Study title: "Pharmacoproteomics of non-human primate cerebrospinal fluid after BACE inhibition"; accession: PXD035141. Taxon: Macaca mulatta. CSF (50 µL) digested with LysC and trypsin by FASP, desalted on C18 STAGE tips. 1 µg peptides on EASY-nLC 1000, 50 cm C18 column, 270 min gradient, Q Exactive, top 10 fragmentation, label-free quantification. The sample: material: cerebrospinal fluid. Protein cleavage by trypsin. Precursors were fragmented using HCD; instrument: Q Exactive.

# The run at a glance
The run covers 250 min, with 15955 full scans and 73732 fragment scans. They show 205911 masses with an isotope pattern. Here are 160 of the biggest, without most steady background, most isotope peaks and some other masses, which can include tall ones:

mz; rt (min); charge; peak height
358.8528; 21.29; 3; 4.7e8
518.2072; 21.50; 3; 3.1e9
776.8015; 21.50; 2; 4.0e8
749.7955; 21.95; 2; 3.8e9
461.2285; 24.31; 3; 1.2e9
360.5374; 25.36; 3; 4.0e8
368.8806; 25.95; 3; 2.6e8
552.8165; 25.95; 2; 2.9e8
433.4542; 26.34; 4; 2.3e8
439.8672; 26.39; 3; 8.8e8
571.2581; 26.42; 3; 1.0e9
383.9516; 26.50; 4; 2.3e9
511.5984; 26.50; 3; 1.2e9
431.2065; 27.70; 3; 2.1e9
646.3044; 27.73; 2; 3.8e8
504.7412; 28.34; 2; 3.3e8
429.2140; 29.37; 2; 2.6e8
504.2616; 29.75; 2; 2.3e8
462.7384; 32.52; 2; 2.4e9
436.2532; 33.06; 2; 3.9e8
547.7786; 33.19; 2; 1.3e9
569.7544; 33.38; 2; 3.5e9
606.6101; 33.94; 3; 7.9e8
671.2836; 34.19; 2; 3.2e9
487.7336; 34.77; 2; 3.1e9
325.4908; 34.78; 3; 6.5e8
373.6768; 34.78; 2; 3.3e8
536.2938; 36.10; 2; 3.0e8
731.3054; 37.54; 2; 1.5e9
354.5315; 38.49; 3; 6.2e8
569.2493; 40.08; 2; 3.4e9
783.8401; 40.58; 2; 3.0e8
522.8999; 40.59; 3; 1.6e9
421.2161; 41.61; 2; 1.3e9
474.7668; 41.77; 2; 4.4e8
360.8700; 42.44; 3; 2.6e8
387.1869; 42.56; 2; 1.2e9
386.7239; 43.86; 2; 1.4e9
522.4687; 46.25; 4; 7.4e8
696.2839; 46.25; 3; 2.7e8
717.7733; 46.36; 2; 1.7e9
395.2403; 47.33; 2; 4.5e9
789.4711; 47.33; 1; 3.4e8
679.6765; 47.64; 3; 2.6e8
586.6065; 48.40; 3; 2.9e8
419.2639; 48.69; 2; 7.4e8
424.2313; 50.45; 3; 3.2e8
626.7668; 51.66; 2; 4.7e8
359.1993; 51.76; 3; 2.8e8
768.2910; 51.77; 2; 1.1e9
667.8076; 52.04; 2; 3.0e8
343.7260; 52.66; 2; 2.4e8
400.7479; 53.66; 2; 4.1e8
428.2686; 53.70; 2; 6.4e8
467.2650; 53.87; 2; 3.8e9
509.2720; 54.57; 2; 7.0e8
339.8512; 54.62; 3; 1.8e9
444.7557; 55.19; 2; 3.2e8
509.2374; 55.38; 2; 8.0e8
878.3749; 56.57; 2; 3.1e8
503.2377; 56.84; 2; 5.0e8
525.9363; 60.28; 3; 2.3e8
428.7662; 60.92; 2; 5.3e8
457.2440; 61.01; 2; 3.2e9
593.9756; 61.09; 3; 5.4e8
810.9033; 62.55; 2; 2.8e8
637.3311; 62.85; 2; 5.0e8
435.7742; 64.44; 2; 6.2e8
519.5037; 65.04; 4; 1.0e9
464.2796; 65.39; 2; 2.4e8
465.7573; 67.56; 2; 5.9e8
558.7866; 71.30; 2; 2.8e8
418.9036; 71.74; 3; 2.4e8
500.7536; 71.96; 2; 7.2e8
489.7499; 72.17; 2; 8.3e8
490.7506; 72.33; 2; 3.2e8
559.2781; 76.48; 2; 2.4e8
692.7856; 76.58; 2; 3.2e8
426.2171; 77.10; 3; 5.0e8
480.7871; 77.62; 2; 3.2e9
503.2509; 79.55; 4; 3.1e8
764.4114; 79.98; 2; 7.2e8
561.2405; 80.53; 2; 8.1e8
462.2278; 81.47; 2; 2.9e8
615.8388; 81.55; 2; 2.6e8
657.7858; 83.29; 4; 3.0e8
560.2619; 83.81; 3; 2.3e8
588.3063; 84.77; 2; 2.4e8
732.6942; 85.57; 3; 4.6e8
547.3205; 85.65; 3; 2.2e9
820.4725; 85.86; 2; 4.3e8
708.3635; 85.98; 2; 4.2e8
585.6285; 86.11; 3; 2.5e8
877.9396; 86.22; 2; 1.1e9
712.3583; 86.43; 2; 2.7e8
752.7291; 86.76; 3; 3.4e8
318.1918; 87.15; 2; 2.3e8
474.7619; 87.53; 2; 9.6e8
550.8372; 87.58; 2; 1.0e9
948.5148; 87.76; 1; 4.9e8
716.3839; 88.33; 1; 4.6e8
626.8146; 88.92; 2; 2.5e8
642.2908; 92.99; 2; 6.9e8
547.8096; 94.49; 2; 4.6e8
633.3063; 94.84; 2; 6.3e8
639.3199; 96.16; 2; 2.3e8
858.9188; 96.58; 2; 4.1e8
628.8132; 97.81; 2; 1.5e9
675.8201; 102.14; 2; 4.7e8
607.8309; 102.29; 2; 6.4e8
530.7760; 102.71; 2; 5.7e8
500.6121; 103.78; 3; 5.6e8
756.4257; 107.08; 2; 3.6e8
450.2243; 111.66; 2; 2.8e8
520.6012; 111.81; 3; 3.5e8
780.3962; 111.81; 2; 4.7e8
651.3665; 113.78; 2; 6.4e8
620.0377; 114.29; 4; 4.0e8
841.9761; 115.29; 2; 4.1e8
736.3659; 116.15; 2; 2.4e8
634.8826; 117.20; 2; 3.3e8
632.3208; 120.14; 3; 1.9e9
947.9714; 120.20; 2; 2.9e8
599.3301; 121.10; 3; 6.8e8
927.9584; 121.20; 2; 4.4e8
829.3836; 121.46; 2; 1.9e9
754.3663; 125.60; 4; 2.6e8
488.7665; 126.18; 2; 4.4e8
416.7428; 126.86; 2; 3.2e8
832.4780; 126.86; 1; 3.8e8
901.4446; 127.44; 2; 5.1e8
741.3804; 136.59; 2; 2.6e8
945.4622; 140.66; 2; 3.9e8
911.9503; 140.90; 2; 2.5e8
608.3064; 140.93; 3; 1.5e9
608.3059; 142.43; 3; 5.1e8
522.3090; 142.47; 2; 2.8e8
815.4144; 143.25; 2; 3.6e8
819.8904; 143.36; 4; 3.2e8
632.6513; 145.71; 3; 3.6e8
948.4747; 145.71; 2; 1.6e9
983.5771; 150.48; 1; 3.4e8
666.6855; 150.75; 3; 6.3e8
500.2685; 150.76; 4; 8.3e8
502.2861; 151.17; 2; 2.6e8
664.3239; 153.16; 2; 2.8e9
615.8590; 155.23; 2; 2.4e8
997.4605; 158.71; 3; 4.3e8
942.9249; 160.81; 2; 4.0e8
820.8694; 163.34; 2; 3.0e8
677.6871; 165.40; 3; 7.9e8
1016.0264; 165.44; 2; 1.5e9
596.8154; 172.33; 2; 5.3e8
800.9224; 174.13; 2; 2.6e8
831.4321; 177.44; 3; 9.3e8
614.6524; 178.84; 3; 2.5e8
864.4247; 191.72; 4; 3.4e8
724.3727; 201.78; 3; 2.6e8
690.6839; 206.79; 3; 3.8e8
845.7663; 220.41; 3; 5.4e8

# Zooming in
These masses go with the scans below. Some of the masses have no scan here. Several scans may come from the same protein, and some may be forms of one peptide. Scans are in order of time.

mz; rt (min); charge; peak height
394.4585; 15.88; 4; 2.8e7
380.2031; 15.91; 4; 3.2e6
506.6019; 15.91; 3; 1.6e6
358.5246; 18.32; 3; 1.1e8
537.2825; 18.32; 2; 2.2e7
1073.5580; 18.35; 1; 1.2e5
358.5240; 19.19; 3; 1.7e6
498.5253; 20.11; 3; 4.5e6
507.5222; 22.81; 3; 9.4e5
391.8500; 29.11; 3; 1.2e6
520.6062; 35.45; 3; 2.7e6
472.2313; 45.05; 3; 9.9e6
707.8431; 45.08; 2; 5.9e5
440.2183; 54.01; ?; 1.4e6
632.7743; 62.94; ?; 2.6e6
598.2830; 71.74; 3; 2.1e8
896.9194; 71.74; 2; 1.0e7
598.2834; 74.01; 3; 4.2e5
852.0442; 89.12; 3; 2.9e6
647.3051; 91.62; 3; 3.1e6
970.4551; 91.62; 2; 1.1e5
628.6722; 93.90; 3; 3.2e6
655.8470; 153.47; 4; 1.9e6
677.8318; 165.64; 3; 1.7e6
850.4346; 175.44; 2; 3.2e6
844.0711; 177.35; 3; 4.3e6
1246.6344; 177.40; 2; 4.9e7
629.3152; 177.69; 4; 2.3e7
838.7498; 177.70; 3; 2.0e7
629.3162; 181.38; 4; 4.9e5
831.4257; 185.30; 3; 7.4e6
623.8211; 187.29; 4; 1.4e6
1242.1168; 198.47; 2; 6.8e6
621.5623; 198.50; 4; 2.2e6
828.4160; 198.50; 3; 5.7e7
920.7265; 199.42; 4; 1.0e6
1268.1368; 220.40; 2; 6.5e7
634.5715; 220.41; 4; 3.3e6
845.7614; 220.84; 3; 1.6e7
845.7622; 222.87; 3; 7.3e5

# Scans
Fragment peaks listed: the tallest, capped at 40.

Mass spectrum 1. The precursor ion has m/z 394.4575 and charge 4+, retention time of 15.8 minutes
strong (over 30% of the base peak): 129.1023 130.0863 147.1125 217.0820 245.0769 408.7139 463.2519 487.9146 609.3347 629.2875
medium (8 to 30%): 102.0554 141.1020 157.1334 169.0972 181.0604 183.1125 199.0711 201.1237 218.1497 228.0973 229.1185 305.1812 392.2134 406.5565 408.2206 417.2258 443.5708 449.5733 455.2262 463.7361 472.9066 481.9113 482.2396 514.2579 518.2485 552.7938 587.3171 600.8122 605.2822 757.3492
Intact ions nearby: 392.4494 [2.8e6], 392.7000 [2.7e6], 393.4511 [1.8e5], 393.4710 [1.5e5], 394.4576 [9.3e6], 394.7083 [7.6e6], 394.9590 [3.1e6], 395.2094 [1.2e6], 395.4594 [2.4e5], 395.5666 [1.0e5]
Proposed sequence: LDELRDQGK[Carbamidomethyl]ASSAK - 0.70
Peak labels:
147.1125: y_1
218.1497: y_2
305.1812: y_3
392.2134: y_4
463.2519: y_5
417.2258: y_8++
552.7938: y_10++
609.3347: y_11++
406.5565: y_11+++
449.5733: y_12+++
487.9146: y_13+++
229.1185: b_2
129.1023: y_1-H2O
130.0863: y_1-NH3
408.2206: y_8-H2O++
408.7139: y_8-NH3++
600.8122: y_11-NH3++
455.2262: b_8-H2O++
201.1237: a_2
217.0820: internal DE-CO
245.0769: internal DE
514.2579: internal DELR
102.0554: E immonium

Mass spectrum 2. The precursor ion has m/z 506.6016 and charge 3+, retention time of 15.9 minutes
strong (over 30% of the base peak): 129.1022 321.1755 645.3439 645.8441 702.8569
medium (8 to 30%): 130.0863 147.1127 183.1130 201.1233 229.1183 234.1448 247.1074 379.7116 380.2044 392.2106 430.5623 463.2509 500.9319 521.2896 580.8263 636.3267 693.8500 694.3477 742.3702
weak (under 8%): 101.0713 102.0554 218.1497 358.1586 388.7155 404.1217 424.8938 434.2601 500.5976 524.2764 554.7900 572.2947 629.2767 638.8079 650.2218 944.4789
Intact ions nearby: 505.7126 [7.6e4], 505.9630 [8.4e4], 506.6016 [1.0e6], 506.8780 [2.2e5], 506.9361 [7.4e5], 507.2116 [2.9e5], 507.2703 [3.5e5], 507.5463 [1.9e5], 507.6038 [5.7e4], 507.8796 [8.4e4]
Proposed sequence: LDELRDQGKASSAK - 0.99
Peak labels:
147.1127: y_1
218.1497: y_2
392.2106: y_4
463.2509: y_5
388.7155: y_8++
524.2764: y_10++
580.8263: y_11++
645.3439: y_12++
430.5623: y_12+++
702.8569: y_13++
229.1183: b_2
358.1586: b_3
742.3702: b_6
129.1022: y_1-H2O
130.0863: y_1-NH3
379.7116: y_8-H2O++
380.2044: y_8-NH3++
693.8500: y_13-H2O++
694.3477: y_13-NH3++
554.7900: b_10-H2O++
201.1233: a_2
500.5976: precursor-H2O+++
500.9319: precursor-NH3+++
101.0713: Q immonium
102.0554: E immonium
645.8441: y_12++ isotope

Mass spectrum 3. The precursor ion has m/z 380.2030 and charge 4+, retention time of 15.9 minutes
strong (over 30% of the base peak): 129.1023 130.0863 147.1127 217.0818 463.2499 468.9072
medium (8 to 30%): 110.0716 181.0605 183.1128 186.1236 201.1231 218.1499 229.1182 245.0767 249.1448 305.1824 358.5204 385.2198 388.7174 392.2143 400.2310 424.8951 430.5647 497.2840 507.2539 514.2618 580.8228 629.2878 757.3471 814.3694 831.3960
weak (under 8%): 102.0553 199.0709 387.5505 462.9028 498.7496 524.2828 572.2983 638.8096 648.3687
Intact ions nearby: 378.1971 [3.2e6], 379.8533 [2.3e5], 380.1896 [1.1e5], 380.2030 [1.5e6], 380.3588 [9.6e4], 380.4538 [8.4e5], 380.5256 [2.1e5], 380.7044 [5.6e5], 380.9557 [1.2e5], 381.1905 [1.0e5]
Same neutral mass as scan 2, in a different charge state and at about the same time. Recurring here: that scan's y_1, y_2, y_4, y_5, y_8++, y_10++, y_11++ and y_12+++.
Proposed sequence: LDELRDQGKASSAK - 0.99
Peak labels:
147.1127: y_1
218.1499: y_2
305.1824: y_3
392.2143: y_4
463.2499: y_5
648.3687: y_7
388.7174: y_8++
524.2828: y_10++
580.8228: y_11++
387.5505: y_11+++
430.5647: y_12+++
468.9072: y_13+++
229.1182: b_2
129.1023: y_1-H2O
130.0863: y_1-NH3
201.1231: a_2
186.1236: internal GK
217.0818: internal DE-CO
245.0767: internal DE
385.2198: internal LRD
514.2618: internal DELR
102.0553: E immonium

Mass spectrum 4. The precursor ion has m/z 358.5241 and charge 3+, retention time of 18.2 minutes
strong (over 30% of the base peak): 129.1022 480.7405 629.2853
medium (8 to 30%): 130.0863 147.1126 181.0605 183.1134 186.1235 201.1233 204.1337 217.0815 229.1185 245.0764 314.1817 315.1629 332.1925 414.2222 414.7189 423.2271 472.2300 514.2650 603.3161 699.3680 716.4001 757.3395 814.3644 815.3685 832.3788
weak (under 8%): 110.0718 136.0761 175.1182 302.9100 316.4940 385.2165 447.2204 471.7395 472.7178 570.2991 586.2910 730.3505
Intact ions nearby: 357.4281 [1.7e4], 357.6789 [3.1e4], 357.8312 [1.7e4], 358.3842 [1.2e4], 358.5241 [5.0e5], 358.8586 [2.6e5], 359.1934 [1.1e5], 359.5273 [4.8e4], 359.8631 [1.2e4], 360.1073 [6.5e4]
Relative to scan 3, this peptide measures about 444.23 Da lighter. Shared peaks include that scan's b_2 and y_1. Moved by the same mass: that scan's y_7 to 204.1337 (y_2 here).
Proposed sequence: LDELRDQGK - 0.99
Peak labels:
147.1126: y_1
204.1337: y_2
332.1925: y_3
447.2204: y_4
603.3161: y_5
716.4001: y_6
423.2271: y_7++
480.7405: y_8++
229.1185: b_2
129.1022: y_1-H2O
130.0863: y_1-NH3
186.1235: y_2-H2O
314.1817: y_3-H2O
315.1629: y_3-NH3
586.2910: y_5-NH3
414.2222: y_7-H2O++
414.7189: y_7-NH3++
471.7395: y_8-H2O++
472.2300: y_8-NH3++
201.1233: a_2
217.0815: internal DE-CO
245.0764: internal DE
385.2165: internal LRD
514.2650: internal DELR

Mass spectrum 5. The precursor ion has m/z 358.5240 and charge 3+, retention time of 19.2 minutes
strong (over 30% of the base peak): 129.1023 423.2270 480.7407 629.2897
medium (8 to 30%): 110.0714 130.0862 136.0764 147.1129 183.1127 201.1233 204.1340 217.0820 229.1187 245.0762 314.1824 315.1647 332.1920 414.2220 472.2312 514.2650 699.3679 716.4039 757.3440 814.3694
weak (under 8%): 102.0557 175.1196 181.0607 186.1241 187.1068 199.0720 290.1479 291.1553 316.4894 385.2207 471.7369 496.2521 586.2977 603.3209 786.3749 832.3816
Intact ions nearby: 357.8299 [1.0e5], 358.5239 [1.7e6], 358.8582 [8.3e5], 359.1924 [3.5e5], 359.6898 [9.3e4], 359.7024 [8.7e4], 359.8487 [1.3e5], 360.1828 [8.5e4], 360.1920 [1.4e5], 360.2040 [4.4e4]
The same precursor as scan 4. Shared peaks include that scan's b_2, y_1, y_2, y_3, y_5, y_6, y_7++ and y_8++.
Proposed sequence: LDELRDQGK - 0.99
Peak labels:
147.1129: y_1
204.1340: y_2
332.1920: y_3
603.3209: y_5
716.4039: y_6
423.2270: y_7++
480.7407: y_8++
229.1187: b_2
129.1023: y_1-H2O
130.0862: y_1-NH3
186.1241: y_2-H2O
187.1068: y_2-NH3
314.1824: y_3-H2O
315.1647: y_3-NH3
586.2977: y_5-NH3
414.2220: y_7-H2O++
471.7369: y_8-H2O++
472.2312: y_8-NH3++
201.1233: a_2
217.0820: internal DE-CO
245.0762: internal DE
385.2207: internal LRD
514.2650: internal DELR
102.0557: E immonium

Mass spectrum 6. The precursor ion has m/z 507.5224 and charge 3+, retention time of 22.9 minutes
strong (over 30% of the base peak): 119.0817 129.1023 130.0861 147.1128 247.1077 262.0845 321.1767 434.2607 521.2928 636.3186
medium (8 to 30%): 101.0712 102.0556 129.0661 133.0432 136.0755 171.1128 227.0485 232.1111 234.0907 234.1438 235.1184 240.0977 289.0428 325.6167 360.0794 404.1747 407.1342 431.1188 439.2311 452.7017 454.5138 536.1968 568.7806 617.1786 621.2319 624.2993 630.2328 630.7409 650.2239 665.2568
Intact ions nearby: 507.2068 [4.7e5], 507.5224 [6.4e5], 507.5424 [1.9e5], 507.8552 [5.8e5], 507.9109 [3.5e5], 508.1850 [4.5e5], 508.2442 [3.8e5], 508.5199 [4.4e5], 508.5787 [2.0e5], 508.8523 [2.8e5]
Proposed sequence: TC[Carbamidomethyl]VADESAENC[Carbamidomethyl]DK and a sodium ion in place of a proton (+21.982 Da), position not fixed by the fragments - 0.40
Peak labels:
147.1128: y_1
665.2568: y_5
630.2328: y_11++
262.0845: b_2
129.1023: y_1-H2O
130.0861: y_1-NH3
536.1968: y_9-H2O++
621.2319: y_11-H2O++
234.0907: a_2
102.0556: E immonium
133.0432: C(cam) immonium

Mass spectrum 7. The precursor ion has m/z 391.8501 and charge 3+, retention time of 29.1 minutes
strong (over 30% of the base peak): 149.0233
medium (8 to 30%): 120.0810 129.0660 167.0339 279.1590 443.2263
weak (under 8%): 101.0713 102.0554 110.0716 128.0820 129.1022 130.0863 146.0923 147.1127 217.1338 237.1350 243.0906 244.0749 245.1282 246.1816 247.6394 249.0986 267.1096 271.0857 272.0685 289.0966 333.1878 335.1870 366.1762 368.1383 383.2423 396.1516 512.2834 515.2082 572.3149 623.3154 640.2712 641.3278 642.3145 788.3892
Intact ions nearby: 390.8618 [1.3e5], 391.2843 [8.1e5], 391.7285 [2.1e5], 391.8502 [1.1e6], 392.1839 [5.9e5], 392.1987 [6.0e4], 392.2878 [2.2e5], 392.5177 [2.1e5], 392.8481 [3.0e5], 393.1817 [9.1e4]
Proposed sequence: QC[Carbamidomethyl]PFEEHVK - 0.99
Peak labels:
147.1127: y_1
246.1816: y_2
383.2423: y_3
512.2834: y_4
641.3278: y_5
788.3892: y_6
443.2263: y_7++
289.0966: b_2
129.1022: y_1-H2O
130.0863: y_1-NH3
247.6394: y_4-H2O++
623.3154: y_5-H2O
271.0857: b_2-H2O
272.0685: b_2-NH3
368.1383: b_3-H2O
515.2082: b_4-H2O
101.0713: a_1
366.1762: internal EHV
396.1516: internal EEH
640.2712: internal PFEEH
102.0554: E immonium
110.0716: H immonium
120.0810: F immonium

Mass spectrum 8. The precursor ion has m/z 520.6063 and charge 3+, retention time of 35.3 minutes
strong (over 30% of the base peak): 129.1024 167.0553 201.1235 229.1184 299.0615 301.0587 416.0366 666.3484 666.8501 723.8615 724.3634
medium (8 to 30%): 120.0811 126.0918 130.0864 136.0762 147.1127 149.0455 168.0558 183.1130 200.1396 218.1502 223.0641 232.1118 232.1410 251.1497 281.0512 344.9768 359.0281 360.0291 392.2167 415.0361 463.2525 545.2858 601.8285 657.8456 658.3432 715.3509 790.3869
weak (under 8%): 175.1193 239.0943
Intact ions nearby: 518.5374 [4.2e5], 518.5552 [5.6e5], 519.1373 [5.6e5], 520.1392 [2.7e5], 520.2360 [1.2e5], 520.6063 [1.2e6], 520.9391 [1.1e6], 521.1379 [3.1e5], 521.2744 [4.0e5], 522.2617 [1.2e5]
Relative to scan 2, the neutral mass is about 42.01 Da heavier. Recurring here: scan 2's b_2, y_1, y_2, y_4 and y_5. Moved by the same mass, divided by the ion's charge: that scan's y_10++ to 545.2858, y_11++ to 601.8285, y_12++ to 666.3484, y_13++ to 723.8615.
Proposed sequence: LDELRDQGK[Acetyl]ASSAK - 0.99
Peak labels:
147.1127: y_1
218.1502: y_2
392.2167: y_4
463.2525: y_5
545.2858: y_10++
601.8285: y_11++
666.3484: y_12++
723.8615: y_13++
229.1184: b_2
129.1024: y_1-H2O
130.0864: y_1-NH3
200.1396: y_2-H2O
715.3509: y_13-NH3++
724.3634: b_6-H2O
201.1235: a_2
126.0918: K(ac)-NH3 immonium
666.8501: y_12++ isotope

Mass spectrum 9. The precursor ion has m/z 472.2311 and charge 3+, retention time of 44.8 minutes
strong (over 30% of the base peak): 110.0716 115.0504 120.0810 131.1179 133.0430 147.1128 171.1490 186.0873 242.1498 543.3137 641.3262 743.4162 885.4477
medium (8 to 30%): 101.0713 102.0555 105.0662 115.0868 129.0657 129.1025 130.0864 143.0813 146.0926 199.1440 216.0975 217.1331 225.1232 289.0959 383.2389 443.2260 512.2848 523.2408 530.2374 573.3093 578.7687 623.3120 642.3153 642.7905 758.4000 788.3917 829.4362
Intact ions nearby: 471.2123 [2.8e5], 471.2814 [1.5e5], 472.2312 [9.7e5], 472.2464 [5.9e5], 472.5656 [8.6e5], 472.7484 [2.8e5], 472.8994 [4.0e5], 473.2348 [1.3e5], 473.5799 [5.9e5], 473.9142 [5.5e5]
Against scan 7, this peptide measures about 241.14 Da heavier. Shared peaks include scan 7's y_1, y_3, y_4, y_5, y_6 and y_7++. Moved by the same mass: scan 7's b_2 to 530.2374 (b_4 here).
Proposed sequence: LQQC[Carbamidomethyl]PFEEHVK - 0.99
Peak labels:
147.1128: y_1
383.2389: y_3
512.2848: y_4
641.3262: y_5
788.3917: y_6
885.4477: y_7
443.2260: y_7++
523.2408: y_8++
242.1498: b_2
530.2374: b_4
129.1025: y_1-H2O
130.0864: y_1-NH3
623.3120: y_5-H2O
642.7905: y_10-NH3++
225.1232: b_2-NH3
289.0959: internal QC[Carbamidomethyl]
101.0713: Q immonium
102.0555: E immonium
110.0716: H immonium
120.0810: F immonium
133.0430: C(cam) immonium

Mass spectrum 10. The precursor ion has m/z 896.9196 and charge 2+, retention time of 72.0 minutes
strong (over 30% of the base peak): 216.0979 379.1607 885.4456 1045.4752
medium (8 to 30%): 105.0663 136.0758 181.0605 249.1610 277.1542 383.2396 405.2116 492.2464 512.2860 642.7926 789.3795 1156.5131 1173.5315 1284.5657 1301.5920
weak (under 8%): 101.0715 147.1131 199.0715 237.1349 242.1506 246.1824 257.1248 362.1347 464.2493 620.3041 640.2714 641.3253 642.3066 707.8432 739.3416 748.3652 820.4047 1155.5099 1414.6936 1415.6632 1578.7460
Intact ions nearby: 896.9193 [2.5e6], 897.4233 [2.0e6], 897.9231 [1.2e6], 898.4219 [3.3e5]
Against scan 9, this peptide measures about 378.15 Da heavier. The peaks in common include that scan's y_1, y_3, y_4, y_5 and y_7. Moved by the same mass: that scan's b_2 to 620.3041 (b_5 here).
Proposed sequence: SQYLQQC[Carbamidomethyl]PFEEHVK - 0.99
Peak labels:
147.1131: y_1
246.1824: y_2
383.2396: y_3
512.2860: y_4
641.3253: y_5
885.4456: y_7
1045.4752: y_8
1173.5315: y_9
1301.5920: y_10
1414.6936: y_11
707.8432: y_11++
789.3795: y_12++
216.0979: b_2
379.1607: b_3
492.2464: b_4
620.3041: b_5
748.3652: b_6
1156.5131: y_9-NH3
1284.5657: y_10-NH3
642.7926: y_10-NH3++
199.0715: b_2-NH3
362.1347: b_3-NH3
464.2493: a_4
237.1349: internal HV
242.1506: internal LQ
249.1610: internal YL-CO
257.1248: internal QQ
277.1542: internal YL
405.2116: internal QYL
640.2714: internal PFEEH
739.3416: internal PFEEHV
101.0715: Q immonium
136.0758: Y immonium

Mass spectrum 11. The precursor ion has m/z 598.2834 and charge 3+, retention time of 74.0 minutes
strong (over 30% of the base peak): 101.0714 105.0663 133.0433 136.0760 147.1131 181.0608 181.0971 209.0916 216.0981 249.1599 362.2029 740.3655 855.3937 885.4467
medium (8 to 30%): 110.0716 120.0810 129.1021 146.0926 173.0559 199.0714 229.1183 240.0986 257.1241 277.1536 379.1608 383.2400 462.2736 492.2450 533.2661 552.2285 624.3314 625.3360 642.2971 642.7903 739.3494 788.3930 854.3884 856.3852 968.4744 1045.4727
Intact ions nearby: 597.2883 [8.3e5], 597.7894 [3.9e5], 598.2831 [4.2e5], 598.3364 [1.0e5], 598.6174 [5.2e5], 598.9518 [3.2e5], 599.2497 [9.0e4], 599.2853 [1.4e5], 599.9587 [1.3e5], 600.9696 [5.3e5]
The same neutral mass as scan 10, at another charge, but 2 min later. Shared peaks include scan 10's b_2, b_3, b_4, y_1, y_3, y_7 and y_8.
Proposed sequence: SQYLQQC[Carbamidomethyl]PFEEHVK - 0.99
Peak labels:
147.1131: y_1
383.2400: y_3
788.3930: y_6
885.4467: y_7
1045.4727: y_8
216.0981: b_2
379.1608: b_3
492.2450: b_4
129.1021: y_1-H2O
642.2971: y_10-H2O++
642.7903: y_10-NH3++
199.0714: b_2-NH3
101.0714: Q immonium
110.0716: H immonium
120.0810: F immonium
133.0433: C(cam) immonium
136.0760: Y immonium

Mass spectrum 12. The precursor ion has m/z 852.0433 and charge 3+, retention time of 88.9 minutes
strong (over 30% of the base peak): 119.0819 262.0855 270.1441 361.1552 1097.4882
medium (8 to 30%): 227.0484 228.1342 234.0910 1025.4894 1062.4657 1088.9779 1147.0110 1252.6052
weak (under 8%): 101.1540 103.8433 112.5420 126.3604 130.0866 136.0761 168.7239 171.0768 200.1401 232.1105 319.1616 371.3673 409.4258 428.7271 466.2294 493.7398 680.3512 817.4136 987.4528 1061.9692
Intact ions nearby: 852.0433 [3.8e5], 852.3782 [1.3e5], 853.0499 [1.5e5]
Proposed sequence: TC[Carbamidomethyl]VADESAENC[Carbamidomethyl]DK[Carbamidomethyl]SLHTLFGDK - 0.30
Peak labels:
319.1616: y_3
466.2294: y_4
817.4136: y_7
1061.9692: y_18++
1097.4882: y_19++
262.0855: b_2
361.1552: b_3
130.0866: y_1-NH3
1088.9779: y_19-NH3++
234.0910: a_2
1062.4657: y_18++ isotope

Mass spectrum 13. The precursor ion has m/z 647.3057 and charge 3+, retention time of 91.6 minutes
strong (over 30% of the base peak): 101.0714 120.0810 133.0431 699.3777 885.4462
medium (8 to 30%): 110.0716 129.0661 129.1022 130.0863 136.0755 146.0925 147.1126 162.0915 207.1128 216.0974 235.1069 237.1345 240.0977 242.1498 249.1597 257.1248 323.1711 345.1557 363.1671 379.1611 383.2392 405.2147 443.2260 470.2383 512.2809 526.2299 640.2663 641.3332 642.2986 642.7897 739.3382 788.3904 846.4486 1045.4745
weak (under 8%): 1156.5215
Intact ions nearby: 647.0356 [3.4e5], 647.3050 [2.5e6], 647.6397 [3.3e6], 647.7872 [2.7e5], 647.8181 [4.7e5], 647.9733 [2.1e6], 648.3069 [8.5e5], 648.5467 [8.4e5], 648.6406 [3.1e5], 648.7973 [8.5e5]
Against scan 11, this peptide measures about 147.07 Da heavier. Shared peaks include scan 11's y_1, y_3, y_6, y_7 and y_8. Moved by the same mass: scan 11's b_2 to 363.1671 (b_3 here), b_3 to 526.2299 (b_4 here).
Proposed sequence: FSQYLQQC[Carbamidomethyl]PFEEHVK - 0.99
Peak labels:
147.1126: y_1
383.2392: y_3
512.2809: y_4
788.3904: y_6
885.4462: y_7
443.2260: y_7++
1045.4745: y_8
235.1069: b_2
363.1671: b_3
526.2299: b_4
129.1022: y_1-H2O
130.0863: y_1-NH3
642.2986: y_10-H2O++
642.7897: y_10-NH3++
345.1557: b_3-H2O
207.1128: a_2
216.0974: internal SQ
237.1345: internal HV
242.1498: internal LQ
257.1248: internal QQ
379.1611: internal SQY
405.2147: internal QYL
739.3382: internal PFEEHV
101.0714: Q immonium
110.0716: H immonium
120.0810: F immonium
133.0431: C(cam) immonium
136.0755: Y immonium

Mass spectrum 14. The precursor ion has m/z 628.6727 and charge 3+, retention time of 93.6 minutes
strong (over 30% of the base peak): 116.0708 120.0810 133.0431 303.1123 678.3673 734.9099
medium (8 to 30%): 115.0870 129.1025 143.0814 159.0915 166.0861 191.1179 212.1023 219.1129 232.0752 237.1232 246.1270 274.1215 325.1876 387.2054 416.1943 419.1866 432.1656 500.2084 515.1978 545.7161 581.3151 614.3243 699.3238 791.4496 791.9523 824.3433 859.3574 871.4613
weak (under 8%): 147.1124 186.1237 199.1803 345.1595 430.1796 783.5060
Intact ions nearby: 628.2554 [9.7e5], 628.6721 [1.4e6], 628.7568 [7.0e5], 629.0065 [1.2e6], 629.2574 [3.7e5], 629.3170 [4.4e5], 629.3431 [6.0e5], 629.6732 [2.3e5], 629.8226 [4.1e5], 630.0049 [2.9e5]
Proposed sequence: AAC[Carbamidomethyl]LLPK[Carbamidomethyl]LDELRDQGK - 0.30
Peak labels:
147.1124: y_1
678.3673: y_11++
734.9099: y_12++
791.4496: y_13++
871.4613: y_14++
581.3151: y_14+++
143.0814: b_2
303.1123: b_3
416.1943: b_4
129.1025: y_1-H2O
186.1237: y_2-H2O
115.0870: a_2
345.1595: internal AC[Carbamidomethyl]L
387.2054: internal C[Carbamidomethyl]LL
133.0431: C(cam) immonium
791.9523: y_13++ isotope

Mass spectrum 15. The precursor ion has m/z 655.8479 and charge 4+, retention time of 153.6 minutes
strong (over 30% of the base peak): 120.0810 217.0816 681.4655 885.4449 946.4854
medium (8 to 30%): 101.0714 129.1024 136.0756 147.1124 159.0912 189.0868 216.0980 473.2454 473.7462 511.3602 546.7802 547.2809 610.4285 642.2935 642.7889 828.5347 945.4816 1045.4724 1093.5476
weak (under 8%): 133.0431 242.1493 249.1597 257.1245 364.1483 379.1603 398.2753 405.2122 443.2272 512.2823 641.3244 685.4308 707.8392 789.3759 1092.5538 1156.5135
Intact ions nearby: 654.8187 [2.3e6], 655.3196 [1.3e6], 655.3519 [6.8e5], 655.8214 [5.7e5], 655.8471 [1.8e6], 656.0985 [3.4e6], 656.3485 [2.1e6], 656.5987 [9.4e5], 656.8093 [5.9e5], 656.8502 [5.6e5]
Relative to scan 13, this peptide measures about 680.47 Da heavier. The peaks in common include that scan's y_1, y_4, y_7, y_7++ and y_8.
Proposed sequence: KGLVLVAFSQYLQQC[Carbamidomethyl]PFEEHVK - 0.99
Peak labels:
147.1124: y_1
512.2823: y_4
641.3244: y_5
885.4449: y_7
443.2272: y_7++
1045.4724: y_8
707.8392: y_11++
789.3759: y_12++
398.2753: b_4
511.3602: b_5
610.4285: b_6
681.4655: b_7
828.5347: b_8
129.1024: y_1-H2O
1156.5135: y_9-NH3
642.2935: y_10-H2O++
642.7889: y_10-NH3++
216.0980: internal SQ
242.1493: internal LQ
257.1245: internal QQ
379.1603: internal SQY
405.2122: internal QYL
101.0714: Q immonium
120.0810: F immonium
133.0431: C(cam) immonium
136.0756: Y immonium

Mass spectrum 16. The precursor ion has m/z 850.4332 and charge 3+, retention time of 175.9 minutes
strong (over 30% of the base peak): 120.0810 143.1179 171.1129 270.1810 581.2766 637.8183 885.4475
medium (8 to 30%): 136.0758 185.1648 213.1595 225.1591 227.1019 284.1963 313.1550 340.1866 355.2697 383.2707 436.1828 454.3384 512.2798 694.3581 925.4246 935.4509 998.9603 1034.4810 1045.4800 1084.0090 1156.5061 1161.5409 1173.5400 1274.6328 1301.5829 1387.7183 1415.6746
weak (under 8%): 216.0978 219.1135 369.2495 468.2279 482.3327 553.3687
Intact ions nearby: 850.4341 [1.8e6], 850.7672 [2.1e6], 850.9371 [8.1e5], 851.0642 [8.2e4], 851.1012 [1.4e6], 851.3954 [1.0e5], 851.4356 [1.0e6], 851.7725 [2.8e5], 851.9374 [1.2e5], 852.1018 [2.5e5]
Proposed sequence: no reliable match

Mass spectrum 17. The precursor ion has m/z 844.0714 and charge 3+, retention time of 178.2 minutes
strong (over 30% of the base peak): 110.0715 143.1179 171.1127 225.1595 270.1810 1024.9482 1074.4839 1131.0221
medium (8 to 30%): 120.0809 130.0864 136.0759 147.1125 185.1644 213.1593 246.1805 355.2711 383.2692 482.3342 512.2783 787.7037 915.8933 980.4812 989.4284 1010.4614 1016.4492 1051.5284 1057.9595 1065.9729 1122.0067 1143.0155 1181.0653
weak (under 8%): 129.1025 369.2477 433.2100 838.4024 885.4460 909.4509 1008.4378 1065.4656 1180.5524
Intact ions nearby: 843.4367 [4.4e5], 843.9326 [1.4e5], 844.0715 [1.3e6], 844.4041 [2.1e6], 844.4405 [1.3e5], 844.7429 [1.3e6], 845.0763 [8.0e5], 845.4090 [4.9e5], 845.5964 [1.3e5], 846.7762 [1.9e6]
Proposed sequence: GLVLVAFSQYLQQC[Carbamidomethyl]PFEEHVK + a calcium ion in place of two protons (+37.947 Da) (site open) - 0.40
Peak labels:
147.1125: y_1
246.1805: y_2
512.2783: y_4
915.8933: y_14++
989.4284: y_15++
1024.9482: y_16++
1074.4839: y_17++
1131.0221: y_18++
1180.5524: y_19++
171.1127: b_2
270.1810: b_3
383.2692: b_4
482.3342: b_5
1143.0155: b_19++
129.1025: y_1-H2O
130.0864: y_1-NH3
1065.4656: y_17-H2O++
1065.9729: y_17-NH3++
1122.0067: y_18-H2O++
143.1179: a_2
355.2711: a_4
838.4024: precursor-NH3+++
185.1644: internal LV-CO
213.1593: internal LV
110.0715: H immonium
120.0809: F immonium
136.0759: Y immonium

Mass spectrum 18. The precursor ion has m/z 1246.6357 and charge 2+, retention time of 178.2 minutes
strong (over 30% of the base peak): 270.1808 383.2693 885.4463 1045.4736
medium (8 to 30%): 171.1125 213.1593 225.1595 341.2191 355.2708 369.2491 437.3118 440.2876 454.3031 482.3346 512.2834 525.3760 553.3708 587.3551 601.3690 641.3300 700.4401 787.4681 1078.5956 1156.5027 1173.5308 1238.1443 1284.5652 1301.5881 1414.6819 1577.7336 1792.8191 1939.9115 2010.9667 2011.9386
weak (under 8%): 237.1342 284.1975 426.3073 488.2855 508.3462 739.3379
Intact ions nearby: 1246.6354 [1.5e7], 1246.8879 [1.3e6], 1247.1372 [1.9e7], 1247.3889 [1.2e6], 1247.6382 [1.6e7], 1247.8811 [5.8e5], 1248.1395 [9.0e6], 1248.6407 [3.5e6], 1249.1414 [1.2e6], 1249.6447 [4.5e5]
Compared with scan 15, this peptide measures about 128.11 Da lighter. Shared peaks include scan 15's y_4, y_5, y_7 and y_8. Moved by the same mass: scan 15's b_6 to 482.3346 (b_5 here), b_7 to 553.3708 (b_6 here), b_8 to 700.4401 (b_7 here).
Proposed sequence: GLVLVAFSQYLQQC[Carbamidomethyl]PFEEHVK - 0.99
Peak labels:
512.2834: y_4
641.3300: y_5
885.4463: y_7
1045.4736: y_8
1173.5308: y_9
1301.5881: y_10
1414.6819: y_11
1577.7336: y_12
1792.8191: y_14
1939.9115: y_15
2010.9667: y_16
171.1125: b_2
270.1808: b_3
383.2693: b_4
482.3346: b_5
553.3708: b_6
700.4401: b_7
787.4681: b_8
1078.5956: b_10
1156.5027: y_9-NH3
1284.5652: y_10-NH3
355.2708: a_4
525.3760: a_6
1238.1443: precursor-NH3++
213.1593: internal LV
237.1342: internal HV
284.1975: internal LVA
739.3379: internal PFEEHV

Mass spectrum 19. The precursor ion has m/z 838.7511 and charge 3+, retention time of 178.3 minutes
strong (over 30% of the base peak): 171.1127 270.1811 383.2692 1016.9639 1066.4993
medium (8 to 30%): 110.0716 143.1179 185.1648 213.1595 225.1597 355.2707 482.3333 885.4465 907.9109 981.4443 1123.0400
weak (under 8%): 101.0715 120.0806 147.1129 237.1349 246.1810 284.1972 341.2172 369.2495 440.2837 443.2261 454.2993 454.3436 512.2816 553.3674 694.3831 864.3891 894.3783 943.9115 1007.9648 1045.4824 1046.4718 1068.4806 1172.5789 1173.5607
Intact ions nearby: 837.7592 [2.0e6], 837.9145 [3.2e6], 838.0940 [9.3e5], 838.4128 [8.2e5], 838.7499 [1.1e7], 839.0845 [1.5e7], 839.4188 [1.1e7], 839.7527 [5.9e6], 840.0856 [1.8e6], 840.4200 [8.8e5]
Proposed sequence: none found

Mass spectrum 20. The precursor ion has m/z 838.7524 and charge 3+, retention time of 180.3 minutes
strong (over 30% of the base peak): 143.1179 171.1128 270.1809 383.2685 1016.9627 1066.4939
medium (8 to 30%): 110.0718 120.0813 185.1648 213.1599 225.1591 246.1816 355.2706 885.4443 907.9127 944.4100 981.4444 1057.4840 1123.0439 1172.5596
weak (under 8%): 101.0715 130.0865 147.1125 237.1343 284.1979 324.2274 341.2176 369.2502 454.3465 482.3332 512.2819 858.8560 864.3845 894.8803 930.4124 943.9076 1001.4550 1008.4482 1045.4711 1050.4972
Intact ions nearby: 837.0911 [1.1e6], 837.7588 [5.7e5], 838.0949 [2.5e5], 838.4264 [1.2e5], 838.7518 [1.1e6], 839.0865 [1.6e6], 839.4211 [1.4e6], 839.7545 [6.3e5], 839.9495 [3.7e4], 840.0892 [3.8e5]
Proposed sequence: no reliable match

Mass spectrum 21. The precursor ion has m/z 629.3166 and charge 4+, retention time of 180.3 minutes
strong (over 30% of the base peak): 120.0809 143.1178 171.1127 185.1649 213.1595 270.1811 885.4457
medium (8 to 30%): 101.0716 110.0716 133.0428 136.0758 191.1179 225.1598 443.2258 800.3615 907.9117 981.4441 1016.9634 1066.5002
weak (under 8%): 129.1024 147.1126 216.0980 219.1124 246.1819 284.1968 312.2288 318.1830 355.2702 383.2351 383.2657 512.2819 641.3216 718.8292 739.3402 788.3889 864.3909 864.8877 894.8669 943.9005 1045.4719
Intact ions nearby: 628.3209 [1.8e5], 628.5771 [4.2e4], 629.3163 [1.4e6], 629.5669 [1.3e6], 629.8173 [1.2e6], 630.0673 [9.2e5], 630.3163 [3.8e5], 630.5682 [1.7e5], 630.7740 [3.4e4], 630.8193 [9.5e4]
Proposed sequence: no confident match

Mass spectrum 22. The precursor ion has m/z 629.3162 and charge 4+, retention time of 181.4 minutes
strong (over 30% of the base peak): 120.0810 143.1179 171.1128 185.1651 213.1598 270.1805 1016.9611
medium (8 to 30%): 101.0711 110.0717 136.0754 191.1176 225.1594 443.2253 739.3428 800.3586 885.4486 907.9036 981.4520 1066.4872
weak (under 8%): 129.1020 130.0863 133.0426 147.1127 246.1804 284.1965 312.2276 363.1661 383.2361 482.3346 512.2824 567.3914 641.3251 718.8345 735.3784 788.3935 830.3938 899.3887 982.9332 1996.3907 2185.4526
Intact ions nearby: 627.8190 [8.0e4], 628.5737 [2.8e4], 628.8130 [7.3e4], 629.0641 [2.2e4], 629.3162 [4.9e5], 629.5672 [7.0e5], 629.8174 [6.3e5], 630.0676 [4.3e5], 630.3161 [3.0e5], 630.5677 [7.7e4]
Proposed sequence: no confident match

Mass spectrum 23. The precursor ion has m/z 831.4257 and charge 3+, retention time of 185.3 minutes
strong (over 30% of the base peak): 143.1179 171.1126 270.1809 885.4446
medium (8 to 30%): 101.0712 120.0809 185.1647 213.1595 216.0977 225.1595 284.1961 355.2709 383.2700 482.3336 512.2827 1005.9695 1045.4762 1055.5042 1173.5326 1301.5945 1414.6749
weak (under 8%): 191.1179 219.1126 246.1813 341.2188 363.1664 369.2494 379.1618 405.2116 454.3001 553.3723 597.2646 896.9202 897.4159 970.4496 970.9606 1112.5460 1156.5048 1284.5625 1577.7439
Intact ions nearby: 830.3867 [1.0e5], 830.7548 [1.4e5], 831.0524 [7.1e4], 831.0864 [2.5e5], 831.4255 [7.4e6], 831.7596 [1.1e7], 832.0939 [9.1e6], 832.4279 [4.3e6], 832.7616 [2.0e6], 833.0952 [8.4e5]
The same neutral mass as scan 18, at another charge, but 7 min later. Shared peaks include scan 18's b_6, y_4, y_7, y_8, y_9, y_10, y_11 and y_12.
Proposed sequence: GLVLVAFSQYLQQC[Carbamidomethyl]PFEEHVK - 0.99
Peak labels:
246.1813: y_2
512.2827: y_4
885.4446: y_7
1045.4762: y_8
1173.5326: y_9
1301.5945: y_10
1414.6749: y_11
1577.7439: y_12
896.9202: y_14++
970.4496: y_15++
1005.9695: y_16++
1055.5042: y_17++
171.1126: b_2
270.1809: b_3
482.3336: b_5
553.3723: b_6
1156.5048: y_9-NH3
1284.5625: y_10-NH3
143.1179: a_2
185.1647: internal LV-CO
191.1179: internal AF-CO
213.1595: internal LV
216.0977: internal SQ
219.1126: internal AF
284.1961: internal LVA
363.1664: internal FSQ
379.1618: internal SQY
405.2116: internal QYL
101.0712: Q immonium
120.0809: F immonium
897.4159: y_14++ isotope

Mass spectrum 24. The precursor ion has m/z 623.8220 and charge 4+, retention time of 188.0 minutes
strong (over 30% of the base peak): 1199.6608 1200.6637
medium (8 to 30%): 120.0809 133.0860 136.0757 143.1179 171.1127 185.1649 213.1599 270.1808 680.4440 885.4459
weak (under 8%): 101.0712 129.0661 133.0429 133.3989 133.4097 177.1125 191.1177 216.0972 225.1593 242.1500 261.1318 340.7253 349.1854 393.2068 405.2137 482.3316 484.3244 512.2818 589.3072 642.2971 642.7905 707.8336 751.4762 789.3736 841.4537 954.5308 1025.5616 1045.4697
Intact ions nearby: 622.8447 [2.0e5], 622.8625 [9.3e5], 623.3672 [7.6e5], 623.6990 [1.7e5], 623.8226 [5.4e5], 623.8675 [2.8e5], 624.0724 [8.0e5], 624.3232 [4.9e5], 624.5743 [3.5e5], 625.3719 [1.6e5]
The same neutral mass as scan 18, in a different charge state, but 10 min later. Recurring here: scan 18's b_2, b_3, b_5, y_4, y_7 and y_8.
Proposed sequence: GLVLVAFSQYLQQC[Carbamidomethyl]PFEEHVK - 0.90
Peak labels:
512.2818: y_4
885.4459: y_7
1045.4697: y_8
789.3736: y_12++
171.1127: b_2
270.1808: b_3
482.3316: b_5
642.2971: y_10-H2O++
642.7905: y_10-NH3++
143.1179: a_2
405.2137: internal QYL
101.0712: Q immonium
120.0809: F immonium
133.0429: C(cam) immonium
136.0757: Y immonium

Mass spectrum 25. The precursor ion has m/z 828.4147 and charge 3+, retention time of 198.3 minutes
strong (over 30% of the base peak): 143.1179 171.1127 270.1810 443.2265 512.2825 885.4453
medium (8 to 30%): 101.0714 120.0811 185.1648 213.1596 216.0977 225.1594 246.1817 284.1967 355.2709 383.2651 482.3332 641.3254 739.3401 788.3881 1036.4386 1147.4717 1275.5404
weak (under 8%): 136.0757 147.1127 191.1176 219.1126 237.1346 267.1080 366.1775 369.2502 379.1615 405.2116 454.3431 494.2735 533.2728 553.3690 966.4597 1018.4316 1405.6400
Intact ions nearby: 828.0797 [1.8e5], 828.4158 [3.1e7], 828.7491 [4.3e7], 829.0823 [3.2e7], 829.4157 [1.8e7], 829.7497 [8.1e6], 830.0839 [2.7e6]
Against scan 23, the neutral mass is about 9.03 Da lighter. The peaks in common include scan 23's b_2, b_3, b_5, b_6, y_2, y_4 and y_7. Moved by the same mass: that scan's y_8 to 1036.4386, y_11 to 1405.6400.
Proposed sequence: GLVLVAFSQYLQQC[Trioxidation]PFEEHVK - 0.90
Peak labels:
147.1127: y_1
246.1817: y_2
512.2825: y_4
641.3254: y_5
788.3881: y_6
885.4453: y_7
443.2265: y_7++
1036.4386: y_8
1405.6400: y_11
171.1127: b_2
270.1810: b_3
383.2651: b_4
482.3332: b_5
553.3690: b_6
494.2735: y_4-H2O
1018.4316: y_8-H2O
1147.4717: y_9-NH3
1275.5404: y_10-NH3
143.1179: a_2
355.2709: a_4
185.1648: internal LV-CO
191.1176: internal AF-CO
213.1596: internal LV
216.0977: internal SQ
219.1126: internal AF
237.1346: internal HV
267.1080: internal EH
284.1967: internal LVA
366.1775: internal EHV
379.1615: internal SQY
405.2116: internal QYL
533.2728: internal QYLQ
739.3401: internal PFEEHV
101.0714: Q immonium
120.0811: F immonium
136.0757: Y immonium

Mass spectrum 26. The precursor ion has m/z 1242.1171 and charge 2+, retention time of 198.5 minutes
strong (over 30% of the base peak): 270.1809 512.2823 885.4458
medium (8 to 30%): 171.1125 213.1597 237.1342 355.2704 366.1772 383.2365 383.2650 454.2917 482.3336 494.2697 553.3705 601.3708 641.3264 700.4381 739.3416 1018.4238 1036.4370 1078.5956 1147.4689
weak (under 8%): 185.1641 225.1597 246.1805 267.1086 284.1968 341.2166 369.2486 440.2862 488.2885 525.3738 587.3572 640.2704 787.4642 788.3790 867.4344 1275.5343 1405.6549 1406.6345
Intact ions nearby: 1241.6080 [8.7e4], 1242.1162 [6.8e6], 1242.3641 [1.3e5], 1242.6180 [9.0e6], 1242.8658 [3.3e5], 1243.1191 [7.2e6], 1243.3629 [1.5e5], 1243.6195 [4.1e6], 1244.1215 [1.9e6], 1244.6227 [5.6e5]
The same neutral mass as scan 25, at another charge and at about the same time. Recurring here: that scan's b_4, b_5, b_6, y_2, y_4, y_5, y_7 and y_8.
Proposed sequence: GLVLVAFSQYLQQC[Trioxidation]PFEEHVK - 0.90
Peak labels:
246.1805: y_2
383.2365: y_3
512.2823: y_4
641.3264: y_5
885.4458: y_7
1036.4370: y_8
171.1125: b_2
270.1809: b_3
383.2650: b_4
482.3336: b_5
553.3705: b_6
700.4381: b_7
787.4642: b_8
1078.5956: b_10
494.2697: y_4-H2O
867.4344: y_7-H2O
1018.4238: y_8-H2O
1147.4689: y_9-NH3
1275.5343: y_10-NH3
355.2704: a_4
525.3738: a_6
185.1641: internal LV-CO
213.1597: internal LV
237.1342: internal HV
267.1086: internal EH
284.1968: internal LVA
366.1772: internal EHV
640.2704: internal PFEEH
739.3416: internal PFEEHV

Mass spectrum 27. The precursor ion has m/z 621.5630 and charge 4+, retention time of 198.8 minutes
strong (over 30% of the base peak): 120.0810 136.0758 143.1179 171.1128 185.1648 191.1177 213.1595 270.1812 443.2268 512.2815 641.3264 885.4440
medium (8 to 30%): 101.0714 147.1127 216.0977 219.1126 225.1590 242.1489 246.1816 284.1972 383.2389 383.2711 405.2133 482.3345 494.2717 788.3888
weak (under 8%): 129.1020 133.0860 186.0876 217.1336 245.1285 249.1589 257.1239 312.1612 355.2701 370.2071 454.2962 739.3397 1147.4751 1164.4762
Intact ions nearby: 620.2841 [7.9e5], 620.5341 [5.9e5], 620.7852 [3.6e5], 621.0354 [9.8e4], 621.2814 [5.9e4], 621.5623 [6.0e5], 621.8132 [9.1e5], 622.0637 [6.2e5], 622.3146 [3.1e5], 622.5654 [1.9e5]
Same neutral mass as scan 25, in a different charge state and at about the same time. The peaks in common include scan 25's b_5, y_1, y_2, y_4, y_5, y_6, y_7 and y_7++.
Proposed sequence: GLVLVAFSQYLQQC[Trioxidation]PFEEHVK - 0.85
Peak labels:
147.1127: y_1
246.1816: y_2
383.2389: y_3
512.2815: y_4
641.3264: y_5
788.3888: y_6
885.4440: y_7
443.2268: y_7++
171.1128: b_2
270.1812: b_3
383.2711: b_4
482.3345: b_5
129.1020: y_1-H2O
494.2717: y_4-H2O
312.1612: y_5-H2O++
1147.4751: y_9-NH3
143.1179: a_2
355.2701: a_4
185.1648: internal LV-CO
191.1177: internal AF-CO
213.1595: internal LV
216.0977: internal SQ
217.1336: internal PF-CO
219.1126: internal AF
242.1489: internal LQ
245.1285: internal PF
257.1239: internal QQ
284.1972: internal LVA
370.2071: internal LQQ
405.2133: internal QYL
739.3397: internal PFEEHV
101.0714: Q immonium
120.0810: F immonium
136.0758: Y immonium

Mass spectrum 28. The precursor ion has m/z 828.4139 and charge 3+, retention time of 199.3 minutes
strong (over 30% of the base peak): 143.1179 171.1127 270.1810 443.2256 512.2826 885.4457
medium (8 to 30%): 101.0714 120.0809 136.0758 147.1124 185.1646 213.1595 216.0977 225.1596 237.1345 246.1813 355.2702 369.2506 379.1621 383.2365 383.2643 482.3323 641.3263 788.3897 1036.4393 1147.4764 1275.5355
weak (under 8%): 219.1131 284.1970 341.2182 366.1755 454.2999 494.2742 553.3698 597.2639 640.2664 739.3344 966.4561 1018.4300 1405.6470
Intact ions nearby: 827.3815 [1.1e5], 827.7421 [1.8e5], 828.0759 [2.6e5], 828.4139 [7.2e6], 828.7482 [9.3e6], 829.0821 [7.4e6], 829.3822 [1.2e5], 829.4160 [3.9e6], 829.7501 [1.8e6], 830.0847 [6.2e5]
Same neutral mass as scan 26, at another charge. Shared peaks include that scan's b_5, b_6, y_2, y_3, y_4, y_5, y_7 and y_8.
Proposed sequence: GLVLVAFSQYLQQC[Trioxidation]PFEEHVK - 0.90
Peak labels:
147.1124: y_1
246.1813: y_2
383.2365: y_3
512.2826: y_4
641.3263: y_5
788.3897: y_6
885.4457: y_7
443.2256: y_7++
1036.4393: y_8
1405.6470: y_11
171.1127: b_2
270.1810: b_3
383.2643: b_4
482.3323: b_5
553.3698: b_6
494.2742: y_4-H2O
1018.4300: y_8-H2O
1147.4764: y_9-NH3
1275.5355: y_10-NH3
143.1179: a_2
355.2702: a_4
185.1646: internal LV-CO
213.1595: internal LV
216.0977: internal SQ
219.1131: internal AF
237.1345: internal HV
284.1970: internal LVA
366.1755: internal EHV
379.1621: internal SQY
101.0714: Q immonium
120.0809: F immonium
136.0758: Y immonium

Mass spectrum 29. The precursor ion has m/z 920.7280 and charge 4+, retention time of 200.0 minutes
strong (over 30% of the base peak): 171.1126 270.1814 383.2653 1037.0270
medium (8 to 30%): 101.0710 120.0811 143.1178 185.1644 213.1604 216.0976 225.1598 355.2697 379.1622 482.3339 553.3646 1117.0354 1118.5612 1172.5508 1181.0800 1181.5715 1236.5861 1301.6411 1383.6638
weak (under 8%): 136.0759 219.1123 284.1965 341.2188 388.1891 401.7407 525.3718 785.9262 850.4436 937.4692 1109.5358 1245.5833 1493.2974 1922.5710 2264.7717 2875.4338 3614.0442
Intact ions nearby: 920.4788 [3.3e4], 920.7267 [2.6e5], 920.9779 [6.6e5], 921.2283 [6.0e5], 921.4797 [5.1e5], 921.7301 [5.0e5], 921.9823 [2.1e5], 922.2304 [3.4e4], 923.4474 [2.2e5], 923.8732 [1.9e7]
Proposed sequence: GLVLVAFSQYLQQC[Carbamidomethyl]PFEEHVK[Carbamidomethyl]LVNEVTEFAK - 0.30 / GLVLVAFSQYLQQC[Carbamidomethyl]PFEEH[Carbamidomethyl]VKLVNEVTEFAK - 0.10
Peak labels for the first candidate:
937.4692: y_8
785.9262: y_13++
850.4436: y_14++
1037.0270: y_17++
1117.0354: y_18++
1181.0800: y_19++
1301.6411: y_21++
171.1126: b_2
270.1814: b_3
383.2653: b_4
482.3339: b_5
553.3646: b_6
1172.5508: y_19-NH3++
1236.5861: y_20-NH3++
2875.4338: y_23-H2O
143.1178: a_2
355.2697: a_4
525.3718: a_6
185.1644: internal LV-CO
213.1604: internal LV
216.0976: internal SQ
219.1123: internal AF
284.1965: internal LVA
379.1622: internal SQY
101.0710: Q immonium
120.0811: F immonium
136.0759: Y immonium
1181.5715: y_19++ isotope

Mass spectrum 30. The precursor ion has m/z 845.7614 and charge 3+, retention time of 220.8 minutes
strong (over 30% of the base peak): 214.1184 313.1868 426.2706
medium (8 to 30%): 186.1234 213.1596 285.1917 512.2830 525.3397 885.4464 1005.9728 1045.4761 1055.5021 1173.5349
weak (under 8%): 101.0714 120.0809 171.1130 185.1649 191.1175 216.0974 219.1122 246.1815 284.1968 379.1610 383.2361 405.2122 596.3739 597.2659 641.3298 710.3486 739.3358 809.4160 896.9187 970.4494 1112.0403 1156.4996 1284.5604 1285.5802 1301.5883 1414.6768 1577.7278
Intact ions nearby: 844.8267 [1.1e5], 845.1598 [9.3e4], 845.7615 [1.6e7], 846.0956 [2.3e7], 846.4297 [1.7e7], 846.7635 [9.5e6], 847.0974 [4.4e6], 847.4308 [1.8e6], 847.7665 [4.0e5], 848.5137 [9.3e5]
Relative to scan 24, the neutral mass is about 43.00 Da heavier. Shared peaks include that scan's y_4, y_7 and y_8. Shifted by that mass: scan 24's b_2 to 214.1184, b_3 to 313.1868, b_5 to 525.3397.
Proposed sequence: [Carbamyl]-GLVLVAFSQYLQQC[Carbamidomethyl]PFEEHVK - 0.90
Peak labels:
246.1815: y_2
383.2361: y_3
512.2830: y_4
641.3298: y_5
885.4464: y_7
1045.4761: y_8
1173.5349: y_9
1301.5883: y_10
1414.6768: y_11
1577.7278: y_12
896.9187: y_14++
970.4494: y_15++
1005.9728: y_16++
1055.5021: y_17++
1112.0403: y_18++
214.1184: b_2
313.1868: b_3
426.2706: b_4
525.3397: b_5
596.3739: b_6
1156.4996: y_9-NH3
1284.5604: y_10-NH3
186.1234: a_2
285.1917: a_3
171.1130: internal VA
185.1649: internal LV-CO
191.1175: internal AF-CO
213.1596: internal LV
216.0974: internal SQ
219.1122: internal AF
284.1968: internal LVA
379.1610: internal SQY
405.2122: internal QYL
739.3358: internal PFEEHV
101.0714: Q immonium
120.0809: F immonium

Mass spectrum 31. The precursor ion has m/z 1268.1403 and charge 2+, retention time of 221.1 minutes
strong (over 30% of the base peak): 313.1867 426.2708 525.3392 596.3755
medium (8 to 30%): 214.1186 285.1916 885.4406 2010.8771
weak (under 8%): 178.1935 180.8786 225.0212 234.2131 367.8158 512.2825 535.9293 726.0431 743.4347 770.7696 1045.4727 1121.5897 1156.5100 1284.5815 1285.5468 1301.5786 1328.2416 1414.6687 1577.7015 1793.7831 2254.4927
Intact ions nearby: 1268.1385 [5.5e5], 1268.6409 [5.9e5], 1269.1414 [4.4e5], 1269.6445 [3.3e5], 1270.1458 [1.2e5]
Same neutral mass as scan 30, at another charge and at about the same time. Shared peaks include scan 30's b_4, b_5, b_6, y_4, y_7, y_8, y_10 and y_11.
Proposed sequence: [Carbamyl]-GLVLVAFSQYLQQC[Carbamidomethyl]PFEEHVK - 0.90
Peak labels:
512.2825: y_4
885.4406: y_7
1045.4727: y_8
1301.5786: y_10
1414.6687: y_11
214.1186: b_2
313.1867: b_3
426.2708: b_4
525.3392: b_5
596.3755: b_6
743.4347: b_7
1121.5897: b_10
1156.5100: y_9-NH3
1284.5815: y_10-NH3
285.1916: a_3

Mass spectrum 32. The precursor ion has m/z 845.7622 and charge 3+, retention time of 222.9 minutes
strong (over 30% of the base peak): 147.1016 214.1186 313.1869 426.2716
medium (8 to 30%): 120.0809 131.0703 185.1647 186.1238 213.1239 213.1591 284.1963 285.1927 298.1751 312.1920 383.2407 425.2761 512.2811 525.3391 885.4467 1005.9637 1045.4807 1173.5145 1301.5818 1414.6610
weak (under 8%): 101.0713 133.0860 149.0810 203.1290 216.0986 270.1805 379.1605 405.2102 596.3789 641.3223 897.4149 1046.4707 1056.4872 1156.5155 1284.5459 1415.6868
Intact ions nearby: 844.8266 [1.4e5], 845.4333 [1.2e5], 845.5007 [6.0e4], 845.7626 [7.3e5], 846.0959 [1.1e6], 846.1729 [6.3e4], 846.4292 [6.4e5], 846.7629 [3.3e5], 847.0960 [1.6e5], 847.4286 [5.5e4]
Same neutral mass as scan 31, in a different charge state, but 2 min later. Shared peaks include that scan's b_4, b_5, b_6, y_4, y_7, y_8, y_10 and y_11.
Proposed sequence: [Carbamyl]-GLVLVAFSQYLQQC[Carbamidomethyl]PFEEHVK - 0.90
Peak labels:
383.2407: y_3
512.2811: y_4
641.3223: y_5
885.4467: y_7
1045.4807: y_8
1173.5145: y_9
1301.5818: y_10
1414.6610: y_11
1005.9637: y_16++
214.1186: b_2
313.1869: b_3
426.2716: b_4
525.3391: b_5
596.3789: b_6
1156.5155: y_9-NH3
1284.5459: y_10-NH3
186.1238: a_2
285.1927: a_3
185.1647: internal LV-CO
213.1591: internal LV
216.0986: internal SQ
284.1963: internal LVA
379.1605: internal SQY
405.2102: internal QYL
101.0713: Q immonium
120.0809: F immonium

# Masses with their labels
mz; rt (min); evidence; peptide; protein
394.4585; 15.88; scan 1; LDELRDQGK[Carbamidomethyl]ASSAK (uncertain); a variant or close relative of ALB, if the peptide is right
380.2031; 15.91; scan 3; LDELRDQGKASSAK; a variant or close relative of ALB
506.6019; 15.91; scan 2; LDELRDQGKASSAK; a variant or close relative of ALB
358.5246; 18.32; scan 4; LDELRDQGK; a variant or close relative of ALB
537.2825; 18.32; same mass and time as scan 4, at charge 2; LDELRDQGK; a variant or close relative of ALB
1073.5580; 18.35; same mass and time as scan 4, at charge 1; LDELRDQGK; a variant or close relative of ALB
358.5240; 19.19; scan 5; LDELRDQGK; a variant or close relative of ALB
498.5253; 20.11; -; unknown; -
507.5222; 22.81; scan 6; TC[Carbamidomethyl]VADESAENC[Carbamidomethyl]DK with a sodium ion in place of a proton (+21.982 Da) (unlocalised) (only a guess); ALB, if the peptide is right
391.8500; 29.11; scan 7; QC[Carbamidomethyl]PFEEHVK; ALB
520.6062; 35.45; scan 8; LDELRDQGK[Acetyl]ASSAK; a variant or close relative of ALB
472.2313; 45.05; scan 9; LQQC[Carbamidomethyl]PFEEHVK; ALB
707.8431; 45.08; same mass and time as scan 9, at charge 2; LQQC[Carbamidomethyl]PFEEHVK; ALB
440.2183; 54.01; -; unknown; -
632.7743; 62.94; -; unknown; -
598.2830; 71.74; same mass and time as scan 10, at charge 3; SQYLQQC[Carbamidomethyl]PFEEHVK; ALB
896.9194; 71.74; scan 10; SQYLQQC[Carbamidomethyl]PFEEHVK; ALB
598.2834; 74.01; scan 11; SQYLQQC[Carbamidomethyl]PFEEHVK; ALB
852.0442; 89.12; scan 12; TC[Carbamidomethyl]VADESAENC[Carbamidomethyl]DK[Carbamidomethyl]SLHTLFGDK (only a guess); ALB, if the peptide is right
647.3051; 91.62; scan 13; FSQYLQQC[Carbamidomethyl]PFEEHVK; ALB
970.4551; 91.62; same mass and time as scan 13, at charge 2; FSQYLQQC[Carbamidomethyl]PFEEHVK; ALB
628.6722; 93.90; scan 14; AAC[Carbamidomethyl]LLPK[Carbamidomethyl]LDELRDQGK (only a guess); a variant or close relative of ALB, if the peptide is right
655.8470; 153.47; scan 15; KGLVLVAFSQYLQQC[Carbamidomethyl]PFEEHVK; ALB
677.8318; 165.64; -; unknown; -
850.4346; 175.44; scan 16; unknown; -
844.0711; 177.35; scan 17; GLVLVAFSQYLQQC[Carbamidomethyl]PFEEHVK plus a calcium ion in place of two protons (+37.947 Da), site not determined (only a guess); ALB, if the peptide is right
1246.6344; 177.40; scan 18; GLVLVAFSQYLQQC[Carbamidomethyl]PFEEHVK; ALB
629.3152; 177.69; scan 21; unknown; -
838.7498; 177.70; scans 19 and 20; unknown; -
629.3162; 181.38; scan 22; unknown; -
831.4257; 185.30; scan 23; GLVLVAFSQYLQQC[Carbamidomethyl]PFEEHVK; ALB
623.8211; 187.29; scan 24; GLVLVAFSQYLQQC[Carbamidomethyl]PFEEHVK; ALB
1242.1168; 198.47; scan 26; GLVLVAFSQYLQQC[Trioxidation]PFEEHVK; ALB
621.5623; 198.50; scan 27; GLVLVAFSQYLQQC[Trioxidation]PFEEHVK; ALB
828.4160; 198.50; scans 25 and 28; GLVLVAFSQYLQQC[Trioxidation]PFEEHVK; ALB
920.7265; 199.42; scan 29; GLVLVAFSQYLQQC[Carbamidomethyl]PFEEHVK[Carbamidomethyl]LVNEVTEFAK (only a guess); ALB, if the peptide is right
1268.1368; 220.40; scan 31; [Carbamyl]-GLVLVAFSQYLQQC[Carbamidomethyl]PFEEHVK; ALB
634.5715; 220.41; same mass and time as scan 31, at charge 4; [Carbamyl]-GLVLVAFSQYLQQC[Carbamidomethyl]PFEEHVK; ALB
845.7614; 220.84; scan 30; [Carbamyl]-GLVLVAFSQYLQQC[Carbamidomethyl]PFEEHVK; ALB
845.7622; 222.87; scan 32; [Carbamyl]-GLVLVAFSQYLQQC[Carbamidomethyl]PFEEHVK; ALB

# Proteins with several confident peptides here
- Scans 2, 3, 4, 5, 7, 8, 9, 10, 11, 13, 15, 18, 23, 24, 25, 26, 27, 28, 30, 31 and 32: 8 peptides of Albumin (ALB, Q28522) or of its close relatives. Scans 1, 6, 12, 14, 17 and 29 may belong here too.